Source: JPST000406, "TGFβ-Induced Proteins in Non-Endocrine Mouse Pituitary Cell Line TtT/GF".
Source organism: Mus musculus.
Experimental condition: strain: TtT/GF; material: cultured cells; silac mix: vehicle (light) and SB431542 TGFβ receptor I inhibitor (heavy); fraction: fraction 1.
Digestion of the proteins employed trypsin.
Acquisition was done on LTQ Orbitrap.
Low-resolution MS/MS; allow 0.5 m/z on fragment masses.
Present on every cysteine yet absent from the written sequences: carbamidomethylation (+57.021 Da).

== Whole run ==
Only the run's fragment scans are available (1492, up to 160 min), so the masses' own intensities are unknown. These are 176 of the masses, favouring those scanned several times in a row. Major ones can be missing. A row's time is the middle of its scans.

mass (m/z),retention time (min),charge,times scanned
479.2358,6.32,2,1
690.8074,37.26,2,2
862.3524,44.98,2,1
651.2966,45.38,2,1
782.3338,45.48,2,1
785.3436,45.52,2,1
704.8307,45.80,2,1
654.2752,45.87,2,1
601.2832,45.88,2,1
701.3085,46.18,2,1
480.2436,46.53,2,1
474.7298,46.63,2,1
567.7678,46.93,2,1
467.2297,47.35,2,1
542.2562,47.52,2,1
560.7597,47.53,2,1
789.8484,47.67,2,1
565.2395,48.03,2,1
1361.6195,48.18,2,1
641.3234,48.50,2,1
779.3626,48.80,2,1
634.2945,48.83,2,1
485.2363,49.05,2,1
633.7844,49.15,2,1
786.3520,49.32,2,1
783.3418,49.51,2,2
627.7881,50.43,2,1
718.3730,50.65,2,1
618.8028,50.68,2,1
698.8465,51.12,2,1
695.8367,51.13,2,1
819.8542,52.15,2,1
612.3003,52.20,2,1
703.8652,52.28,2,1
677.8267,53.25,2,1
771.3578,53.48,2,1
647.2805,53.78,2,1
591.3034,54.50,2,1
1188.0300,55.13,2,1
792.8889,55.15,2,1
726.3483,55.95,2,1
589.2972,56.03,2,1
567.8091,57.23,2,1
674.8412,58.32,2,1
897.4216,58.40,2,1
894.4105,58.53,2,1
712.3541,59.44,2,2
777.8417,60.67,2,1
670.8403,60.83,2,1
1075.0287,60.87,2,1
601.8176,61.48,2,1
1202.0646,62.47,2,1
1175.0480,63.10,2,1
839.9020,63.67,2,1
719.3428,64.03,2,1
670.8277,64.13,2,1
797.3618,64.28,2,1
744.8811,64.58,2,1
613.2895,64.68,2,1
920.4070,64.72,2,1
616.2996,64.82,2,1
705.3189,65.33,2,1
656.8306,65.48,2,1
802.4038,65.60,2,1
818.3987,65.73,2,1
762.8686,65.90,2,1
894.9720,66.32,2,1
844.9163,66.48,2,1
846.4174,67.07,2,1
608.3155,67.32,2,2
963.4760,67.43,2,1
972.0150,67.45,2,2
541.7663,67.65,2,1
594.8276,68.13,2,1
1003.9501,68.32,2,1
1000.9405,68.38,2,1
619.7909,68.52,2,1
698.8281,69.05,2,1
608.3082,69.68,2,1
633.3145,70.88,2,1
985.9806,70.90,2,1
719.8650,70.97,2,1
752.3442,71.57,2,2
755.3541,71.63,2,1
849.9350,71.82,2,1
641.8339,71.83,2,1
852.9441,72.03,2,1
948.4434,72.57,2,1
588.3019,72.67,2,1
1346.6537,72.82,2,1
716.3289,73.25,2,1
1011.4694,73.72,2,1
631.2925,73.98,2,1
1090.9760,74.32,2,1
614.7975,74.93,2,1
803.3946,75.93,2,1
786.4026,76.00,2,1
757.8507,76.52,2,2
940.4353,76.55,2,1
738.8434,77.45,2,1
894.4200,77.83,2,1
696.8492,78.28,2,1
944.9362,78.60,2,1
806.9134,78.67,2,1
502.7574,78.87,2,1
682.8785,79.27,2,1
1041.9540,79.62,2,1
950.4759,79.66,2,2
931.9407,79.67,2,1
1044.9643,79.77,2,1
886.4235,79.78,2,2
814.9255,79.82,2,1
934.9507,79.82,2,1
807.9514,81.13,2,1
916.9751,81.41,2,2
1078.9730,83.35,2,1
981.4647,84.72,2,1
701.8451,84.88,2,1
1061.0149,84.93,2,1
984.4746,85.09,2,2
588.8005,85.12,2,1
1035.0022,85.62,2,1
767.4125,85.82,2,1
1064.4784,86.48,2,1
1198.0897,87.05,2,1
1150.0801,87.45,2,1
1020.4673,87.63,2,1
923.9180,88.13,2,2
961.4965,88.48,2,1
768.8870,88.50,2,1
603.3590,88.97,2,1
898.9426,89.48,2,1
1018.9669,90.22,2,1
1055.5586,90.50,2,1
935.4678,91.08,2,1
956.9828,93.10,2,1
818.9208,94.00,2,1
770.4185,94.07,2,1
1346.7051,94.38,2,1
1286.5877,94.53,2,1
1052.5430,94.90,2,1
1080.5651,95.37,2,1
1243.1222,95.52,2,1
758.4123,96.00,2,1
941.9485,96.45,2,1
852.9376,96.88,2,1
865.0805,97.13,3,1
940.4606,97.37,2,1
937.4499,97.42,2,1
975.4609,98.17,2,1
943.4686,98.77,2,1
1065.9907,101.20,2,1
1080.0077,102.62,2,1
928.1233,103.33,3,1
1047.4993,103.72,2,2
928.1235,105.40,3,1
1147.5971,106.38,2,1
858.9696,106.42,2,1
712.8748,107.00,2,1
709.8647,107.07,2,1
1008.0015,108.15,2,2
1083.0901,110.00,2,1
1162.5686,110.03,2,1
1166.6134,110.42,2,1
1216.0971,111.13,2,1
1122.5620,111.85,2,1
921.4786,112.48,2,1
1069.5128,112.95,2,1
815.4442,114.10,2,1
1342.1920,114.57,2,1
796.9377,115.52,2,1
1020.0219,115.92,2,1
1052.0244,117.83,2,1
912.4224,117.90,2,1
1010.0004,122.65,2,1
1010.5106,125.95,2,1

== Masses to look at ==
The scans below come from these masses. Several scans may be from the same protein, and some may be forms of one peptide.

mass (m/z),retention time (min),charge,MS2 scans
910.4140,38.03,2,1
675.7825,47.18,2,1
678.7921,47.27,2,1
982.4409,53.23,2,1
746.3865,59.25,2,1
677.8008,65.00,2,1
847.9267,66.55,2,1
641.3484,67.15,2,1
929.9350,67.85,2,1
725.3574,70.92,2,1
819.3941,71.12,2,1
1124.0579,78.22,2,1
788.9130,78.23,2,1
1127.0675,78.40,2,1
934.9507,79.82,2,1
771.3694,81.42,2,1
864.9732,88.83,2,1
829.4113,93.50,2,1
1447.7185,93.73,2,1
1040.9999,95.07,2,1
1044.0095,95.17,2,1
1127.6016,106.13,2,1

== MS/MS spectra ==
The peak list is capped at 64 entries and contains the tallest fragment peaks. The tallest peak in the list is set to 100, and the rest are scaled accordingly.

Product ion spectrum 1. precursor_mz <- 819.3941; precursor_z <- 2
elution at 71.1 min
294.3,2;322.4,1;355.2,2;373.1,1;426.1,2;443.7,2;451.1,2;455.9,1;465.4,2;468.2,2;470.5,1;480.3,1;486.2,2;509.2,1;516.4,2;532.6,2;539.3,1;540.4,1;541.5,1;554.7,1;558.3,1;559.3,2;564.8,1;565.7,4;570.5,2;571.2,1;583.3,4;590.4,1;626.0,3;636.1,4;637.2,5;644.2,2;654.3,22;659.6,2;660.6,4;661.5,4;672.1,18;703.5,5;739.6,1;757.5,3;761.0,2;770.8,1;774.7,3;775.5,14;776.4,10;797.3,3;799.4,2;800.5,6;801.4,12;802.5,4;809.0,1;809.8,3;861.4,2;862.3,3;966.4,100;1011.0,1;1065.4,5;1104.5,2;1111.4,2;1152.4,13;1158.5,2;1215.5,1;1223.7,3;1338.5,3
Peak identities: 294.3 [y2 +LR(+6)], 966.4 [y8], 1065.4 [y9 +V], 1152.4 [y10 +S], 1338.5 [y12 +DA], 672.1 [b7], 1158.5 [b11], 468.2 [b5-H2O], 654.3 [b7-H2O], 644.2 [a7]
Putative IDs:
#1 GEIDASVPEMEADLR(+6) (0.99)
Protein: AHNAK nucleoprotein (Ahnak, E9Q616)

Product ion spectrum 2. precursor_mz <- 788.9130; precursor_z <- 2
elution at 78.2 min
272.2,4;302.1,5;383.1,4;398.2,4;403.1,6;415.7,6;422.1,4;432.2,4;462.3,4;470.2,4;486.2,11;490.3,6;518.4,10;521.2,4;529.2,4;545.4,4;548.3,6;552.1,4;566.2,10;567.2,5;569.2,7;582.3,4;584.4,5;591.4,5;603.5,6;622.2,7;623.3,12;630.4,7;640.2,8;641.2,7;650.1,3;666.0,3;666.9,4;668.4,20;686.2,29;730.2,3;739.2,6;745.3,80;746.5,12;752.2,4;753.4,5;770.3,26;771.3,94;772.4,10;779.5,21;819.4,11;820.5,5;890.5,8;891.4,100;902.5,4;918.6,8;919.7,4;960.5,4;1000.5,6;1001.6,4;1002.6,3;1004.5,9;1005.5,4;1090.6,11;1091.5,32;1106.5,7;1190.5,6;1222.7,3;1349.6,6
Peak identities: 567.2 [y5], 891.4 [y8 +PNI], 1004.5 [y9 +I], 1091.5 [y10 +S], 1190.5 [y11 +V], 272.2 [b3 +GDV], 486.2 [b5 +DV], 686.2 [b7 +SI], 668.4 [b7-H2O], 1005.5 [y9 M+1]
Putative IDs:
#1 GDVDVSIPNIEGDLK(+6) (0.99)
Protein: AHNAK nucleoprotein (Ahnak, E9Q616)

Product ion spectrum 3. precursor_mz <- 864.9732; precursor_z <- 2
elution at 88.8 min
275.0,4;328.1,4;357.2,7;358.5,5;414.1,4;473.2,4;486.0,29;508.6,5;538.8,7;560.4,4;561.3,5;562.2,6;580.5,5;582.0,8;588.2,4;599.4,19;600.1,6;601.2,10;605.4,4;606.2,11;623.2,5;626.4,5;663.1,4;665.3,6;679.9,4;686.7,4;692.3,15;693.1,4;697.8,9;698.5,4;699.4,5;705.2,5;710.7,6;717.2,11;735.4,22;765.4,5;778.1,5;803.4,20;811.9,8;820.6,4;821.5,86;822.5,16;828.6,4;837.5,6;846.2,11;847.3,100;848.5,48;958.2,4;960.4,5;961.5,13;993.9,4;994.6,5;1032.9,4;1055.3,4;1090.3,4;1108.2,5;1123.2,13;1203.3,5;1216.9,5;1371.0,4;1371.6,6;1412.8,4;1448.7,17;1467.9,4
Peak identities: 606.2 [y5], 735.4 [y6 +E], 961.5 [y8 +LL], 1371.6 [y12], 994.6 [b9], 1123.2 [b10 +E], 1448.7 [b13 +PID], 588.2 [y5-H2O], 717.2 [y6-H2O]
Putative IDs:
#1 EVEPALELLEPIDQK(+6) (0.99)
Protein: Rab GDP dissociation inhibitor alpha (Gdi1, P50396)

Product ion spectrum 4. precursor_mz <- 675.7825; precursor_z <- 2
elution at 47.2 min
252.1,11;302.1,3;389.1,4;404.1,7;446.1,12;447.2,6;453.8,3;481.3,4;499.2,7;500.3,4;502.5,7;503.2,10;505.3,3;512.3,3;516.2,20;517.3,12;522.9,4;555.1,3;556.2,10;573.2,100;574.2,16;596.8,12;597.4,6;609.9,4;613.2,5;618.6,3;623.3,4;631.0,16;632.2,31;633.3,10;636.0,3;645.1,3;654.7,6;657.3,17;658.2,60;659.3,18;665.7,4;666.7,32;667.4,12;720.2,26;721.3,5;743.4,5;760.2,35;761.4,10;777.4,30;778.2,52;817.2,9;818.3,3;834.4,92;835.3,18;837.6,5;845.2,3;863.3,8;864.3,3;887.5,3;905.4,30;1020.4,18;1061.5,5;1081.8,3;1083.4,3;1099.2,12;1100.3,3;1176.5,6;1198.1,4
Peak identities: 516.2 [y4], 573.2 [y5 +G], 720.2 [y6 +F], 777.4 [y7 +G], 834.4 [y8 +G], 905.4 [y9 +A], 1020.4 [y10 +D], 446.1 [b4], 778.2 [b8], 835.3 [b9 +G], 1061.5 [b11 +PE], 1176.5 [b12 +D], 555.1 [y5-H2O], 613.2 [b7-H2O], 760.2 [b8-H2O], 556.2 [b6-H2O or y5-NH3], 666.7 [precursor-H2O++], 721.3 [y6 M+1]
Putative IDs:
#1 DSQDAGGFGPEDR (0.99)
Protein: Plectin (Plec, Q9QXS1)

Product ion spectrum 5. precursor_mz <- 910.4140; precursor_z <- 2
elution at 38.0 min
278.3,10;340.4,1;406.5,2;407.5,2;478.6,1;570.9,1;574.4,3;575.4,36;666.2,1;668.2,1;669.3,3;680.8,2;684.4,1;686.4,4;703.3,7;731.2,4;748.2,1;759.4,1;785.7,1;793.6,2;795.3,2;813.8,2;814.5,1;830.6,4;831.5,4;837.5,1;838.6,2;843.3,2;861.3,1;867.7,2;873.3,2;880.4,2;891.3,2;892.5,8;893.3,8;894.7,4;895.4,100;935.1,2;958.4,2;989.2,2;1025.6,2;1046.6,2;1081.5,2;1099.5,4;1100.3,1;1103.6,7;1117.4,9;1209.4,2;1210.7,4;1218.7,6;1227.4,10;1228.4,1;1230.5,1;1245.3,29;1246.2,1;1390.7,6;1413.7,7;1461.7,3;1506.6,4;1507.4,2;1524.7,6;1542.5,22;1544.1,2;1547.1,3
Peak identities: 278.3 [y2 +PR(+6)], 575.4 [y5 +PAE], 703.3 [y6 +Q], 1103.6 [y10], 1218.7 [y11 +D], 1390.7 [y13 +GD], 1461.7 [y14 +A], 1117.4 [b12], 1245.3 [b13 +Q], 1413.7 [b15 +PA], 1542.5 [b16 +E], 686.4 [y6-NH3], 1099.5 [b12-H2O], 1227.4 [b13-H2O], 1524.7 [b16-H2O], 574.4 [a7], 1246.2 [b13 M+1]
Putative IDs:
#1 SEAAAGDDGSQQQPAEPR(+6) (0.99)
Protein: Myelin expression factor 2 (Myef2, Q8C854)

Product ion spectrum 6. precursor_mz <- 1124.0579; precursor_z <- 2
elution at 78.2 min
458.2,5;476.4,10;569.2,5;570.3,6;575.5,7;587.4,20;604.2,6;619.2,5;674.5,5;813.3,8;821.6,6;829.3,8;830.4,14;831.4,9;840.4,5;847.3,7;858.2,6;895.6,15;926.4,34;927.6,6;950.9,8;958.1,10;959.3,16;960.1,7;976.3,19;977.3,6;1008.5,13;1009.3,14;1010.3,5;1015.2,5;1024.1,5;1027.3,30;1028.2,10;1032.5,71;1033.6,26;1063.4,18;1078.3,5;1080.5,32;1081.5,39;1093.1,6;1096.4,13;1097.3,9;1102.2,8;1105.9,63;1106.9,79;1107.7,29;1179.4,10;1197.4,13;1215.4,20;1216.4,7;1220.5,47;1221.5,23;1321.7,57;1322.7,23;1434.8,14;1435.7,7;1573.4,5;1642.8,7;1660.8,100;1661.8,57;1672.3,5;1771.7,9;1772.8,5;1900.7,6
Peak identities: 476.4 [y4], 575.5 [y5 +V], 674.5 [y6 +V], 821.6 [y7 +F], 1032.5 [y9 +PN], 1220.5 [y11 +ST], 1321.7 [y12 +T], 1434.8 [y13 +L], 1660.8 [y15 +PE], 895.6 [y16++ +E], 959.3 [y17++ +Q], 1024.1 [y18++ +E], 587.4 [b5], 813.3 [b7 +PE], 926.4 [b8 +L], 1027.3 [b9 +T], 1215.4 [b11 +ST], 1573.4 [b14 +PNF], 1771.7 [b16 +VV], 1900.7 [b17 +E], 1642.8 [y15-H2O], 569.2 [b5-H2O], 570.3 [b5-NH3], 1009.3 [b9-H2O], 1096.4 [b10-H2O], 1197.4 [b11-H2O], 1028.2 [b9 M+1], 1033.6 [y9 M+1], 1097.3 [b10-H2O M+1], 1216.4 [b11 M+1], 1221.5 [y11 M+1], 1322.7 [y12 M+1], 1435.7 [y13 M+1], 1661.8 [y15 M+1]
Putative IDs:
#1 AEEQEPELTSTPNFVVEVTK (0.99)
Protein: Complement component 1 Q subcomponent-binding protein, mitochondrial (C1qbp, Q8R5L1)

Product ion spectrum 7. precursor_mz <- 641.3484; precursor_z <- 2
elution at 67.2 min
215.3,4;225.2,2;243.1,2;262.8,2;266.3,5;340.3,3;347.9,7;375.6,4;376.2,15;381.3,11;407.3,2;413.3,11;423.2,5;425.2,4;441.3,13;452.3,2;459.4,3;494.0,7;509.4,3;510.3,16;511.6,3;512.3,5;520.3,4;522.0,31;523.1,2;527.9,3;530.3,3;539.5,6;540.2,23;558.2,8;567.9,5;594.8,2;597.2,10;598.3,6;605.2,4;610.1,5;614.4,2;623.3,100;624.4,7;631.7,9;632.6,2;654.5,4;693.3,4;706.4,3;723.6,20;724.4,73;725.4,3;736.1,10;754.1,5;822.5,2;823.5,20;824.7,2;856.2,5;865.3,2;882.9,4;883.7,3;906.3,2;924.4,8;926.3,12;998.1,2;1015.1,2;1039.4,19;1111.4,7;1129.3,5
Peak identities: 266.3 [y2 +IK(+6)], 381.3 [y3 +D], 510.3 [y4 +E], 623.3 [y5 +L], 724.4 [y6 +T], 823.5 [y7 +V], 924.4 [y8 +T], 1039.4 [y9 +D], 520.3 [y9++], 243.1 [b2 +EL], 558.2 [b5 +DTV], 1129.3 [b10], 706.4 [y6-H2O], 225.2 [b2-H2O], 340.3 [b3-H2O], 441.3 [b4-H2O], 540.2 [b5-H2O], 1111.4 [b10-H2O], 530.3 [a5], 624.4 [y5 M+1], 725.4 [y6 M+1]
Putative IDs:
#1 ELDTVTLEDIK(+6) (0.99)
Protein: 26S proteasome non-ATPase regulatory subunit 3 (Psmd3, P14685)

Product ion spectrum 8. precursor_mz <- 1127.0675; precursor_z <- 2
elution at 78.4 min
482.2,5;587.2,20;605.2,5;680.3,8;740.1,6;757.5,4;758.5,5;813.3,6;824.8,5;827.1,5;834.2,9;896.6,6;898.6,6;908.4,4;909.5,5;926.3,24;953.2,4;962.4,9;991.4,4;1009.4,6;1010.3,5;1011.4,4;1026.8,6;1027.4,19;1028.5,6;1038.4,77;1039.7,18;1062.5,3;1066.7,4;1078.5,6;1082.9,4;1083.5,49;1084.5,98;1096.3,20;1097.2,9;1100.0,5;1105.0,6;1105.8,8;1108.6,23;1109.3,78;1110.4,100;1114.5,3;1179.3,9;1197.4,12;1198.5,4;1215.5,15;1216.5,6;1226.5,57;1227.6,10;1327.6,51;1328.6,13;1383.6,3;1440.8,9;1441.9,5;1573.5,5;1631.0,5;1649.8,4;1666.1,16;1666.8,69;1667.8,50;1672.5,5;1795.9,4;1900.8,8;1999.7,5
Against scan 6, the neutral mass is about 6.02 Da heavier. The peaks in common include scan 6's b5, b7, b8, b9, b11, b14 and b17. Shifted by that mass: scan 6's y4 to 482.2, y6 to 680.3, y9 to 1038.4, y11 to 1226.5, y12 to 1327.6.
Peak identities: 482.2 [y4], 680.3 [y6 +VV], 1038.4 [y9 +PNF], 1226.5 [y11 +ST], 1327.6 [y12 +T], 1440.8 [y13 +L], 1666.8 [y15 +PE], 834.2 [y15++], 1795.9 [y16 +E], 898.6 [y16++], 962.4 [y17++ +Q], 587.2 [b5], 813.3 [b7 +PE], 926.3 [b8 +L], 1027.4 [b9 +T], 1114.5 [b10 +S], 1215.5 [b11 +T], 1573.5 [b14 +PNF], 1900.8 [b17 +VVE], 1649.8 [y15-NH3], 908.4 [b8-H2O], 1009.4 [b9-H2O], 1096.3 [b10-H2O], 1197.4 [b11-H2O], 1028.5 [b9 M+1], 1097.2 [b10-H2O M+1], 1216.5 [b11 M+1], 1227.6 [y11 M+1], 1328.6 [y12 M+1], 1441.9 [y13 M+1], 1667.8 [y15 M+1]
Putative IDs:
#1 AEEQEPELTSTPNFVVEVTK(+6) (0.99)
Protein: Complement component 1 Q subcomponent-binding protein, mitochondrial (C1qbp, Q8R5L1)

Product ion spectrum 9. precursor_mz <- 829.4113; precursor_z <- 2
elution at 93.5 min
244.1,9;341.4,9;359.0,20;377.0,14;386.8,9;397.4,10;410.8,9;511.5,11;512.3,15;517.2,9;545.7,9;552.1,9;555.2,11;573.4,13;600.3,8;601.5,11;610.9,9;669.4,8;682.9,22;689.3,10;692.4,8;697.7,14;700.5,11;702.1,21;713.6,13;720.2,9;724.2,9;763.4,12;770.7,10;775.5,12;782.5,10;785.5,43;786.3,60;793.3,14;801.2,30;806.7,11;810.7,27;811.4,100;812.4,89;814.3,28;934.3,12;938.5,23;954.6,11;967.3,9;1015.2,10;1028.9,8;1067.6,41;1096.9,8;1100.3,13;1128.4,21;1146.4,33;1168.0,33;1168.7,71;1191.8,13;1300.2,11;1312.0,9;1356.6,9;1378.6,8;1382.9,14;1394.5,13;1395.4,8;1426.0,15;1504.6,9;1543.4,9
Peak identities: 397.4 [y3 +LMK(+6)], 512.3 [y4 +D], 938.5 [y8], 1067.6 [y9 +E], 1168.7 [y10 +T], 377.0 [b3 +CDT], 720.2 [b6 +LTE], 934.3 [b8 +VD], 1146.4 [b10 +LV], 359.0 [b3-H2O], 1356.6 [b12-H2O], 692.4 [a6]
Putative IDs:
#1 CDTLTEVDLVDLMK(+6) (0.99)
Protein: Carbonyl reductase [NADPH] 3 (Cbr3, Q8K354)

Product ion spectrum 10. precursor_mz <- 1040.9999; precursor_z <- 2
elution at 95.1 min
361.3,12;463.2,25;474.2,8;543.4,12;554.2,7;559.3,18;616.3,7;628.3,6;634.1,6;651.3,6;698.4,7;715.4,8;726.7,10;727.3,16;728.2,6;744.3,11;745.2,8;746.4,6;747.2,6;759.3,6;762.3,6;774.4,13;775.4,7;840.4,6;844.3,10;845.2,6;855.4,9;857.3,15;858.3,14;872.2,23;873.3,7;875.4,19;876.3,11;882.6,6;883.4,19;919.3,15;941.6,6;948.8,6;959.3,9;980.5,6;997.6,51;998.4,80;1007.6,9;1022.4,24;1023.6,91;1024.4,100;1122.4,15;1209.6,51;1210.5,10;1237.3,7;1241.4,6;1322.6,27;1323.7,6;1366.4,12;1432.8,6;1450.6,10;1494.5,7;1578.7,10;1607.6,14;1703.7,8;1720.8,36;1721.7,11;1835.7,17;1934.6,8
Peak identities: 361.3 [y3 +DVK], 474.2 [y4 +L], 715.4 [y6 +QL], 844.3 [y7 +E], 1007.6 [y8 +Y], 1122.4 [y9 +D], 1209.6 [y10 +S], 1322.6 [y11 +L], 1450.6 [y12 +Q], 1578.7 [y13 +Q], 919.3 [y15++ +MQ], 759.3 [b6], 872.2 [b7 +L], 959.3 [b8 +S], 1237.3 [b10 +DY], 1366.4 [b11 +E], 1494.5 [b12 +Q], 1607.6 [b13 +L], 1720.8 [b14 +L], 1835.7 [b15 +D], 1934.6 [b16 +V], 698.4 [y6-NH3], 855.4 [b7-NH3], 1703.7 [b14-NH3], 845.2 [y7 M+1], 873.3 [b7 M+1], 1210.5 [y10 M+1], 1323.7 [y11 M+1], 1721.7 [b14 M+1]
Putative IDs:
#1 DQMQQQLSDYEQLLDVK (0.99)
Protein: Lamin-B1 (Lmnb1, P14733)

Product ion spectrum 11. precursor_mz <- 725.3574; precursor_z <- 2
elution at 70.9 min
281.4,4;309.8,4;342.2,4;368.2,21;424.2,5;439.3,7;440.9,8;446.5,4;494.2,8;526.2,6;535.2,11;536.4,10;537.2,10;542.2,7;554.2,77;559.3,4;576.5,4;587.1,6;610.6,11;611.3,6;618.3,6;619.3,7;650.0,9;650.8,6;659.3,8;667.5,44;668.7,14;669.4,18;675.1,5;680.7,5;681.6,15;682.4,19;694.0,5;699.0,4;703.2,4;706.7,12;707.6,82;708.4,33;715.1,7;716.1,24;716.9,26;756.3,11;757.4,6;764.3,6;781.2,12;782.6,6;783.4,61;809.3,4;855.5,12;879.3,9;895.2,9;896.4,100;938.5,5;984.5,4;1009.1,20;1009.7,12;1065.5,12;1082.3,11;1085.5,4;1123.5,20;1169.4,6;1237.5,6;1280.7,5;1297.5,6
Peak identities: 368.2 [y3 +SQK(+6)], 669.4 [y5 +DW], 783.4 [y6 +N], 896.4 [y7 +L], 1009.7 [y8 +L], 1123.5 [y9 +N], 1237.5 [y10 +N], 619.3 [y10++], 667.5 [b6], 781.2 [b7 +N], 1082.3 [b9 +DW], 1169.4 [b10 +S], 1297.5 [b11 +Q], 424.2 [b4-NH3], 764.3 [b7-NH3], 1065.5 [b9-NH3], 1280.7 [b11-NH3], 526.2 [a5], 537.2 [b5-NH3 or y4-NH3], 554.2 [y4 or b5], 879.3 [b8-NH3 or y7-NH3], 716.1 [precursor-H2O++]
Putative IDs:
#1 DPNNLLNDWSQK(+6) (0.99)
Protein: 26S proteasome non-ATPase regulatory subunit 12 (Psmd12, Q9D8W5)

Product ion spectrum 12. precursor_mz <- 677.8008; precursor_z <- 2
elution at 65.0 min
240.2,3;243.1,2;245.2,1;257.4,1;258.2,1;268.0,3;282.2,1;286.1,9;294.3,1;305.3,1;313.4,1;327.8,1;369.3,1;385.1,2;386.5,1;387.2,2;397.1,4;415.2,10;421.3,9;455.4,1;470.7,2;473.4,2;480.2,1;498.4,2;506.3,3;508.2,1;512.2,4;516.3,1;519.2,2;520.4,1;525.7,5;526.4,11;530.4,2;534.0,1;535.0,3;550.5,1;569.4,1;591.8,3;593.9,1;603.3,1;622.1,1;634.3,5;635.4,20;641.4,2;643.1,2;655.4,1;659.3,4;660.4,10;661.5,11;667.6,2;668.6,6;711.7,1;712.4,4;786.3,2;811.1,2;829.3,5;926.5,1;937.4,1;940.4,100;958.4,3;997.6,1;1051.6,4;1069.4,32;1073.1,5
Peak identities: 712.4 [y5], 940.4 [y7 +PM], 1069.4 [y8 +E], 591.8 [y9++ +I], 286.1 [b3 +DGI], 415.2 [b4 +E], 512.2 [b5 +P], 829.3 [b7 +MW], 958.4 [b8 +E], 1051.6 [y8-H2O], 268.0 [b3-H2O], 526.4 [y8-H2O++ or y4]
Putative IDs:
#1 DGIEPMWEDEK(+6) (0.99)
Protein: Eukaryotic translation initiation factor 4E (Eif4e, P63073)

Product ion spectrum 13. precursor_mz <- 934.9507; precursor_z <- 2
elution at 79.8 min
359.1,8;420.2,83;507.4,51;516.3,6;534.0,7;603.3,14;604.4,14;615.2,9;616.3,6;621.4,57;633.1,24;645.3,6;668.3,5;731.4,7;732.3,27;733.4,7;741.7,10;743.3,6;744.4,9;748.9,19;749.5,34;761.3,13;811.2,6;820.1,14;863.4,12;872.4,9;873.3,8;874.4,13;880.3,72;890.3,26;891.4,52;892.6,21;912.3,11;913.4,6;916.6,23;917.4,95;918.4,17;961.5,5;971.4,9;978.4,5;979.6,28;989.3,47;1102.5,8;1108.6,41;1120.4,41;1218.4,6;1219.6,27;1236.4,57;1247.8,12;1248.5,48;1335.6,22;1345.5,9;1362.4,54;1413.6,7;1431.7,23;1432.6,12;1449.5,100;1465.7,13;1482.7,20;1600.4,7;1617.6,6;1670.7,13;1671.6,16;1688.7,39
Peak identities: 420.2 [y4], 507.4 [y5 +S], 621.4 [y6 +N], 749.5 [y7 +Q], 880.3 [y8 +M], 979.6 [y9 +V], 1108.6 [y10 +E], 1236.4 [y11 +Q], 1335.6 [y12 +V], 668.3 [y12++], 1482.7 [y13 +F], 741.7 [y13++], 820.1 [y15++ +GV], 534.0 [b5], 633.1 [b6 +V], 761.3 [b7 +Q], 890.3 [b8 +E], 989.3 [b9 +V], 1120.4 [b10 +M], 1248.5 [b11 +Q], 1362.4 [b12 +N], 1449.5 [b13 +S], 1617.6 [b15 +PA], 1688.7 [b16 +A], 603.3 [y6-H2O], 604.4 [y6-NH3], 731.4 [y7-H2O], 732.3 [y7-NH3], 863.4 [y8-NH3], 1218.4 [y11-H2O], 1219.6 [y11-NH3], 1465.7 [y13-NH3], 516.3 [b5-H2O], 615.2 [b6-H2O], 743.3 [b7-H2O], 744.4 [b7-NH3], 872.4 [b8-H2O], 971.4 [b9-H2O], 1102.5 [b10-H2O], 1345.5 [b12-NH3], 1431.7 [b13-H2O], 1600.4 [b15-NH3], 1670.7 [b16-H2O], 1671.6 [b16-NH3], 359.1 [a4]
Putative IDs:
#1 DDGVFVQEVMQNSPAAR(+6) (0.99)
Protein: AHNAK nucleoprotein (Ahnak, E9Q616)

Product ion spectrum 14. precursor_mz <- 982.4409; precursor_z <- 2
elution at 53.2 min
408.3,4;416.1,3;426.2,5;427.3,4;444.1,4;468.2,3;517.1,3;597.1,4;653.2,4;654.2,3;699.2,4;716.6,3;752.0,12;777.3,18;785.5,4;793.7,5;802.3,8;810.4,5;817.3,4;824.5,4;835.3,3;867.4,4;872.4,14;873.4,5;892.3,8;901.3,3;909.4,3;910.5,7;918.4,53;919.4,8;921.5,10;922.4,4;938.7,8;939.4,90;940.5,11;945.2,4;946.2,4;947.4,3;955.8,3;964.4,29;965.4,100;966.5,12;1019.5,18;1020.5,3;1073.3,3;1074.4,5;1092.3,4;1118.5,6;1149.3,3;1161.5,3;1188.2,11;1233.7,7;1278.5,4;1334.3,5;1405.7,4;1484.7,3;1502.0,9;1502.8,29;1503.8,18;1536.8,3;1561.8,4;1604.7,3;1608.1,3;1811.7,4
Peak identities: 468.2 [y4], 597.1 [y5 +E], 785.5 [y7 +ST], 872.4 [y8 +S], 1019.5 [y9 +F], 1118.5 [y10 +V], 1233.7 [y11 +D], 1405.7 [y13 +AT], 1502.8 [y14 +P], 752.0 [y14++], 910.5 [y17++ +SET], 1811.7 [b18], 1484.7 [y14-H2O], 444.1 [b5-H2O], 1074.4 [b11-H2O], 1161.5 [b12-H2O], 873.4 [y8 M+1], 1020.5 [y9 M+1], 1503.8 [y14 M+1]
Putative IDs:
#1 GSSETPATDVFSSTEEGEK(+6) (0.99)
Protein: 26S proteasome non-ATPase regulatory subunit 12 (Psmd12, Q9D8W5)

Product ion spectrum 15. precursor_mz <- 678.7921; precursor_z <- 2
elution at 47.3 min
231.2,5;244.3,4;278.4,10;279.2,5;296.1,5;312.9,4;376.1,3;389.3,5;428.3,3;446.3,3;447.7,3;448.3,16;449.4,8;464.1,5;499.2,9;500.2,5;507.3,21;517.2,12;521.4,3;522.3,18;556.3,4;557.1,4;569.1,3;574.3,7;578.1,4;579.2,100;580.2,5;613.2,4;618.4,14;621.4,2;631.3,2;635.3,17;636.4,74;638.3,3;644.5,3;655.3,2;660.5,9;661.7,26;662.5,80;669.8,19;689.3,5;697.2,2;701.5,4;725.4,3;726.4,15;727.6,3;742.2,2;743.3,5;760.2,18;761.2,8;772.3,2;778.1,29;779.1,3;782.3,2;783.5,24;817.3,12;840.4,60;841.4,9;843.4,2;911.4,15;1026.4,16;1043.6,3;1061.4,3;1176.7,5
Relative to scan 4, the neutral mass is about 6.02 Da heavier. Shared peaks include scan 4's b4, b8 and b11. Shifted by that mass: scan 4's y4 to 522.3, y5 to 579.2, y6 to 726.4, y7 to 783.5, y8 to 840.4.
Peak identities: 296.1 [y2 +DR(+6)], 522.3 [y4 +PE], 579.2 [y5 +G], 726.4 [y6 +F], 783.5 [y7 +G], 840.4 [y8 +G], 911.4 [y9 +A], 1026.4 [y10 +D], 621.4 [y12++ +SQ], 446.3 [b4], 517.2 [b5 +A], 574.3 [b6 +G], 631.3 [b7 +G], 778.1 [b8 +F], 1061.4 [b11 +GPE], 428.3 [b4-H2O], 499.2 [b5-H2O], 556.3 [b6-H2O], 557.1 [b6-NH3], 613.2 [b7-H2O], 760.2 [b8-H2O], 817.3 [b9-H2O], 669.8 [precursor-H2O++], 580.2 [y5 M+1], 727.6 [y6 M+1], 779.1 [b8 M+1], 841.4 [y8 M+1]
Putative IDs:
#1 DSQDAGGFGPEDR(+6) (0.99)
Protein: Plectin (Plec, Q9QXS1)

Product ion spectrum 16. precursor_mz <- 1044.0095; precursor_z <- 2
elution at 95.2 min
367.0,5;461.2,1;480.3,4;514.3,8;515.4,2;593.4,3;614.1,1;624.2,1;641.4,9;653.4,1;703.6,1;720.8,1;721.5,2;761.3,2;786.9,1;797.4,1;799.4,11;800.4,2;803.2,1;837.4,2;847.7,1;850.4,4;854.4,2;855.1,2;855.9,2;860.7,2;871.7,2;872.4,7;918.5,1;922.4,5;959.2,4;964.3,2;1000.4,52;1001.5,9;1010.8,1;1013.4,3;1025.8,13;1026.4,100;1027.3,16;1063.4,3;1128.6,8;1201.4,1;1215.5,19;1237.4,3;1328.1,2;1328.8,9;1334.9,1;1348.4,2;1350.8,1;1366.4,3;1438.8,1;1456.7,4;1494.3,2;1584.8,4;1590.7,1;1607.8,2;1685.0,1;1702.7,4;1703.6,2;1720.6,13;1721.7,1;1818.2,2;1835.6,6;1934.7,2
Compared with scan 10, the neutral mass is about 6.02 Da heavier. The peaks in common include that scan's b7, b8, b10, b11, b12, b13, b14 and b15. Moved by the same mass: scan 10's y3 to 367.0, y4 to 480.3, y6 to 721.5, y7 to 850.4, y8 to 1013.4.
Peak identities: 367.0 [y3 +DVK(+6)], 480.3 [y4 +L], 593.4 [y5 +L], 721.5 [y6 +Q], 850.4 [y7 +E], 1013.4 [y8 +Y], 1128.6 [y9 +D], 1215.5 [y10 +S], 1328.8 [y11 +L], 1456.7 [y12 +Q], 1584.8 [y13 +Q], 922.4 [y15++ +MQ], 872.4 [b7], 959.2 [b8 +S], 1237.4 [b10 +DY], 1366.4 [b11 +E], 1494.3 [b12 +Q], 1607.8 [b13 +L], 1720.6 [b14 +L], 1835.6 [b15 +D], 855.1 [b7-NH3], 1348.4 [b11-H2O], 1702.7 [b14-H2O], 1721.7 [b14 M+1]
Putative IDs:
#1 DQMQQQLSDYEQLLDVK(+6) (0.99)
Protein: Lamin-B1 (Lmnb1, P14733)

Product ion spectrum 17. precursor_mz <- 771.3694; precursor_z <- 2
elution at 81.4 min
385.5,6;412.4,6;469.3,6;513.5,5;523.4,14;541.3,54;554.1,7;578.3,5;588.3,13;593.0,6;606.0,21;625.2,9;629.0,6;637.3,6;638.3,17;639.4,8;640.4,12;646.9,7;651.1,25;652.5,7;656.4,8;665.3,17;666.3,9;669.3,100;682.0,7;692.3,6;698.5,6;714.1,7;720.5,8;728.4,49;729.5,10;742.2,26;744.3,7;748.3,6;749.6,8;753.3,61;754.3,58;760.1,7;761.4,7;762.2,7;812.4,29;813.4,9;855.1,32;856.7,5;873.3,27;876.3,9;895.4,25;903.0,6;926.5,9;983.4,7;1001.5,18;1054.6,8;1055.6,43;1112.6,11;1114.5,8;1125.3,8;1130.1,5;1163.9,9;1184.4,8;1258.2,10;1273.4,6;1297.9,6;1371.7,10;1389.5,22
Peak identities: 412.4 [y3 +QMK(+6)], 541.3 [y4 +E], 669.3 [y5 +Q], 895.4 [y7 +LI], 1055.6 [y8 +C], 1184.4 [y9 +E], 593.0 [y9++], 760.1 [b6], 873.3 [b7 +I], 1001.5 [b8 +Q], 1389.5 [b11 +EQM], 640.4 [y10-H2O++], 469.3 [b4-H2O], 629.0 [b5-H2O], 742.2 [b6-H2O], 983.4 [b8-H2O], 1112.6 [b9-H2O], 1371.7 [b11-H2O]
Putative IDs:
#1 EDLECLIQEQMK(+6) (0.99)
Protein: Gamma-adducin (Add3, Q9QYB5)

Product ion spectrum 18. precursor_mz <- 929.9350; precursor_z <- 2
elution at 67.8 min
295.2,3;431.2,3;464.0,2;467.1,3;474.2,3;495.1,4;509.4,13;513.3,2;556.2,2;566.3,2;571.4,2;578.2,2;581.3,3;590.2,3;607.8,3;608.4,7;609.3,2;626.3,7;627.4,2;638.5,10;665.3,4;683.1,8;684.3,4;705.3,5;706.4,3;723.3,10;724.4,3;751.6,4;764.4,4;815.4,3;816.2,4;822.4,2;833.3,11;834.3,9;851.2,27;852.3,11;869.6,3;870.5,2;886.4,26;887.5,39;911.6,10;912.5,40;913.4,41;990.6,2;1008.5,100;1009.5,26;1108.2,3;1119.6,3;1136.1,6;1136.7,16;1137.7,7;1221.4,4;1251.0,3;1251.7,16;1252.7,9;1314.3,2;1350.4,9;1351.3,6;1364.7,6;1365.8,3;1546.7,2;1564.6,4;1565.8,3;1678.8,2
Peak identities: 295.2 [y2 +NR(+6)], 509.4 [y4 +TI], 638.5 [y5 +E], 751.6 [y6 +L], 911.6 [y7 +C], 1008.5 [y8 +P], 1136.7 [y9 +Q], 1251.7 [y10 +D], 626.3 [y10++], 1364.7 [y11 +L], 683.1 [y11++], 764.4 [y12++ +Y], 495.1 [b4], 608.4 [b5 +L], 723.3 [b6 +D], 851.2 [b7 +Q], 1221.4 [b10 +PCL], 1350.4 [b11 +E], 1564.6 [b13 +TI], 1678.8 [b14 +N], 990.6 [y8-H2O], 1119.6 [y9-NH3], 590.2 [b5-H2O], 705.3 [b6-H2O], 833.3 [b7-H2O], 1546.7 [b13-H2O], 467.1 [a4], 609.3 [b5 M+1], 706.4 [b6-H2O M+1], 724.4 [b6 M+1], 852.3 [b7 M+1], 1009.5 [y8 M+1], 1137.7 [y9 M+1], 1252.7 [y10 M+1], 1351.3 [b11 M+1], 1365.8 [y11 M+1], 1565.8 [b13 M+1]
Putative IDs:
#1 TDDYLDQPCLETINR(+6) (0.99)
Protein: Rab GDP dissociation inhibitor alpha (Gdi1, P50396)

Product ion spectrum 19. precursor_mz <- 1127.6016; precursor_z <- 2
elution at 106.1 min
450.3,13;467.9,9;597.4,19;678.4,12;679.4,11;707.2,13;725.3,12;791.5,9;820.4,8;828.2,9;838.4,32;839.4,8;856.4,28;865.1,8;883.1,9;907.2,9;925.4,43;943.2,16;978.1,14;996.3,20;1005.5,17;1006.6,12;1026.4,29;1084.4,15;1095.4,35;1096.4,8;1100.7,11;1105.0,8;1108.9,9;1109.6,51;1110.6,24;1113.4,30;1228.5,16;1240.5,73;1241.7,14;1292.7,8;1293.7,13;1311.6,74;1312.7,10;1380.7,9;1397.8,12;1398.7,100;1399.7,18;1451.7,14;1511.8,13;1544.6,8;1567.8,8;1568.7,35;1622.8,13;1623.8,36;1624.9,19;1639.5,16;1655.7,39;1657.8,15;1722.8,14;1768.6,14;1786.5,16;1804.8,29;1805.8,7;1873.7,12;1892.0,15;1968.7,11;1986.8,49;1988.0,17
Peak identities: 450.3 [y4], 597.4 [y5 +F], 838.4 [y7 +QL], 925.4 [y8 +S], 1026.4 [y9 +T], 1240.5 [y11 +VD], 1311.6 [y12 +A], 1398.7 [y13 +S], 1511.8 [y14 +L], 1568.7 [y15 +G], 1655.7 [y16 +S], 856.4 [b9], 943.2 [b10 +S], 1113.4 [b12 +AV], 1228.5 [b13 +D], 1544.6 [b16 +TSQ], 1657.8 [b17 +L], 1804.8 [b18 +F], 1892.0 [b19 +S], 820.4 [y7-H2O], 1293.7 [y12-H2O], 1380.7 [y13-H2O], 725.3 [b8-H2O], 996.3 [b11-H2O], 1095.4 [b12-H2O], 1986.8 [b20-H2O], 839.4 [y7 M+1], 1096.4 [b12-H2O M+1], 1241.7 [y11 M+1], 1312.7 [y12 M+1], 1399.7 [y13 M+1], 1805.8 [b18 M+1]
Putative IDs:
#1 EGALDLSGLSAVDTSQLFSIPK(+6) (0.99)
Protein: Phosphoenolpyruvate carboxykinase [GTP], mitochondrial (Pck2, Q8BH04)

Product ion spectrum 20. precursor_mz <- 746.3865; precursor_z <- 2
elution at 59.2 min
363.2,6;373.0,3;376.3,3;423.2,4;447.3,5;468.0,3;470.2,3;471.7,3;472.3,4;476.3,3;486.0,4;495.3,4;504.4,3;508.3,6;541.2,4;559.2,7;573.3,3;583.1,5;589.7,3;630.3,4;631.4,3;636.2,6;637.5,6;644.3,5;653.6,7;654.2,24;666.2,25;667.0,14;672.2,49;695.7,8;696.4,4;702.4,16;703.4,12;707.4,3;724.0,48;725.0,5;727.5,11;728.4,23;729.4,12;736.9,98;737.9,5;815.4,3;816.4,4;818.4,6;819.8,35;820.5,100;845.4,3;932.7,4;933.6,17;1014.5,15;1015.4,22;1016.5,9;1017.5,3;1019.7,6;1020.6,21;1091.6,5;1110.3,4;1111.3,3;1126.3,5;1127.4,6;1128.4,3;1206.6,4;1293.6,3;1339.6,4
Peak identities: 495.3 [y5], 820.5 [y8 +PEV], 933.6 [y9 +L], 1020.6 [y10 +S], 1091.6 [y11 +A], 1206.6 [y12 +D], 472.3 [b5], 559.2 [b6 +S], 672.2 [b7 +L], 1339.6 [b14], 541.2 [b6-H2O], 654.2 [b7-H2O], 736.9 [precursor-H2O++]
Putative IDs:
#1 ADVDASLPEVEGGVK(+6) (0.99)
Protein: AHNAK nucleoprotein (Ahnak, E9Q616)

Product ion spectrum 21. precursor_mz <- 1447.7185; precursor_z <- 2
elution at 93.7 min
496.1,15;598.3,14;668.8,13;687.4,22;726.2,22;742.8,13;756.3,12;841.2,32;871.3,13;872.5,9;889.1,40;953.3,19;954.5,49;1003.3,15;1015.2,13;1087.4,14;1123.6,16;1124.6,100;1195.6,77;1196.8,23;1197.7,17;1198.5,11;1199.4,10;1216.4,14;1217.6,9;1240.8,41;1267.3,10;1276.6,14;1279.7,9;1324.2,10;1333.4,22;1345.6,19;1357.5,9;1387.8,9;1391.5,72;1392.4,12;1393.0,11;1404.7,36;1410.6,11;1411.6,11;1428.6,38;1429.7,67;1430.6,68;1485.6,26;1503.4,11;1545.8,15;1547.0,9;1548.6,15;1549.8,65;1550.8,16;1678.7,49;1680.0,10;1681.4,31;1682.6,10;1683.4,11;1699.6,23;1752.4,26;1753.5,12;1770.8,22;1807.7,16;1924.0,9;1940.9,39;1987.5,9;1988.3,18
Peak identities: 496.1 [y4], 726.2 [y6 +TE], 841.2 [y7 +D], 954.5 [y8 +L], 1124.6 [y10 +GI], 1195.6 [y11 +A], 1391.5 [y13 +PV], 1549.8 [y15 +TG], 1678.7 [y16 +E], 1807.7 [y17 +E], 1240.8 [y23++], 1333.4 [y25++ +LA], 687.4 [b6], 889.1 [b8 +SD], 1087.4 [b10 +PT], 1216.4 [b11 +E], 1345.6 [b12 +E], 1503.4 [b14 +TG], 1699.6 [b16 +PV], 1770.8 [b17 +A], 1940.9 [b19 +GI], 756.3 [b7-H2O], 871.3 [b8-H2O], 1428.6 [b13-H2O], 1485.6 [b14-H2O], 1276.6 [y12-H2O or y24++], 872.5 [b8-H2O M+1], 1196.8 [y11 M+1], 1392.4 [y13 M+1], 1550.8 [y15 M+1]
Putative IDs:
#1 TQLASWSDPTEETGPVAGILDTETLEK(+6) (0.99)
Protein: Plectin (Plec, Q9QXS1)

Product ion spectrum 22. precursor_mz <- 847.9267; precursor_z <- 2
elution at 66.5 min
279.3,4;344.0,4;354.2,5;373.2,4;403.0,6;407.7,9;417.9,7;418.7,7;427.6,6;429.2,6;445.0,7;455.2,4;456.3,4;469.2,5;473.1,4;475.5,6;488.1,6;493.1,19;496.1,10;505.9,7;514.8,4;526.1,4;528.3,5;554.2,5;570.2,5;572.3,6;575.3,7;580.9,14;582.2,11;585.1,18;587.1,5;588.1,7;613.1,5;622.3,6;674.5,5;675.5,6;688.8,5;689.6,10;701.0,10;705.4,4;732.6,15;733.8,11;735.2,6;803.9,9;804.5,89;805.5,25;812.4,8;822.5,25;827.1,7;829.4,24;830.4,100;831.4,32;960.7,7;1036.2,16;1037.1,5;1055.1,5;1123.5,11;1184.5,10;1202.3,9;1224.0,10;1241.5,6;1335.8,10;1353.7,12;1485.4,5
Peak identities: 493.1 [y5], 622.3 [y6 +E], 735.2 [y7 +L], 822.5 [y8 +S], 1036.2 [y10 +DV], 1123.5 [y11 +S], 1353.7 [y13 +ET], 733.8 [y14++ +I], 572.3 [b5], 1202.3 [b11], 1485.4 [b14 +GPE], 554.2 [b5-H2O], 1184.5 [b11-H2O], 1241.5 [b12-H2O], 1037.1 [y10 M+1]
Putative IDs:
#1 LDIETSDVSLEGPEGK(+6) (0.99)
Protein: AHNAK nucleoprotein (Ahnak, E9Q616)

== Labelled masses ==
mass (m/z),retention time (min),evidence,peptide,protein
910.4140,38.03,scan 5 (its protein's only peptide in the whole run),SEAAAGDDGSQQQPAEPR(+6),Myef2 (rests on one peptide)
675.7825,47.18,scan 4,DSQDAGGFGPEDR,Plec
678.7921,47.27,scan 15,DSQDAGGFGPEDR(+6),Plec
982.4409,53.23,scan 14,GSSETPATDVFSSTEEGEK(+6),Psmd12
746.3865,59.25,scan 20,ADVDASLPEVEGGVK(+6),Ahnak
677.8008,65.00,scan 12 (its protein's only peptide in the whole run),DGIEPMWEDEK(+6),Eif4e (rests on one peptide)
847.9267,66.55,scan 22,LDIETSDVSLEGPEGK(+6),Ahnak
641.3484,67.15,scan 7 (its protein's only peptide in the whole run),ELDTVTLEDIK(+6),Psmd3 (rests on one peptide)
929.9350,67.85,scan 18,TDDYLDQPCLETINR(+6),Gdi1
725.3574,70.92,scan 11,DPNNLLNDWSQK(+6),Psmd12
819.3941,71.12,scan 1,GEIDASVPEMEADLR(+6),Ahnak
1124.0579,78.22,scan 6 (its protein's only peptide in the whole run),AEEQEPELTSTPNFVVEVTK,C1qbp (rests on one peptide)
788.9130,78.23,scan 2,GDVDVSIPNIEGDLK(+6),Ahnak
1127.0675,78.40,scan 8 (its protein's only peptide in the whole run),AEEQEPELTSTPNFVVEVTK(+6),C1qbp (rests on one peptide)
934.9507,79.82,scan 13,DDGVFVQEVMQNSPAAR(+6),Ahnak
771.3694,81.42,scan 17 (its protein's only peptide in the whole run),EDLECLIQEQMK(+6),Add3 (rests on one peptide)
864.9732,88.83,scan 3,EVEPALELLEPIDQK(+6),Gdi1
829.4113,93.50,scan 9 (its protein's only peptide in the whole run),CDTLTEVDLVDLMK(+6),Cbr3 (rests on one peptide)
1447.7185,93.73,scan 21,TQLASWSDPTEETGPVAGILDTETLEK(+6),Plec
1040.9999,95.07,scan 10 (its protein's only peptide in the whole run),DQMQQQLSDYEQLLDVK,Lmnb1 (rests on one peptide)
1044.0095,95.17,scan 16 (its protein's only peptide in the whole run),DQMQQQLSDYEQLLDVK(+6),Lmnb1 (rests on one peptide)
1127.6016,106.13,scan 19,EGALDLSGLSAVDTSQLFSIPK(+6),Pck2

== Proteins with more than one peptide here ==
- Scans 1, 2, 13, 20 and 22: 5 peptides of AHNAK nucleoprotein (Ahnak, E9Q616). These scans cover residues 30-46, 1161-1176, 1462-1476, 1909-1923 and 2963-2977 of its 5656 residues.
- Scans 3 and 18: 2 peptides of Rab GDP dissociation inhibitor alpha (Gdi1, P50396). These scans cover residues 194-208 and 365-379 of its 447 residues.
- Scans 4, 15 and 21: 2 peptides of Plectin (Plec, Q9QXS1). These scans cover residues 1084-1096 and 4409-4435 of its 4691 residues.
- Scans 11 and 14: 2 peptides of 26S proteasome non-ATPase regulatory subunit 12 (Psmd12, Q9D8W5). These scans cover residues 331-349 and 420-431 of its 456 residues.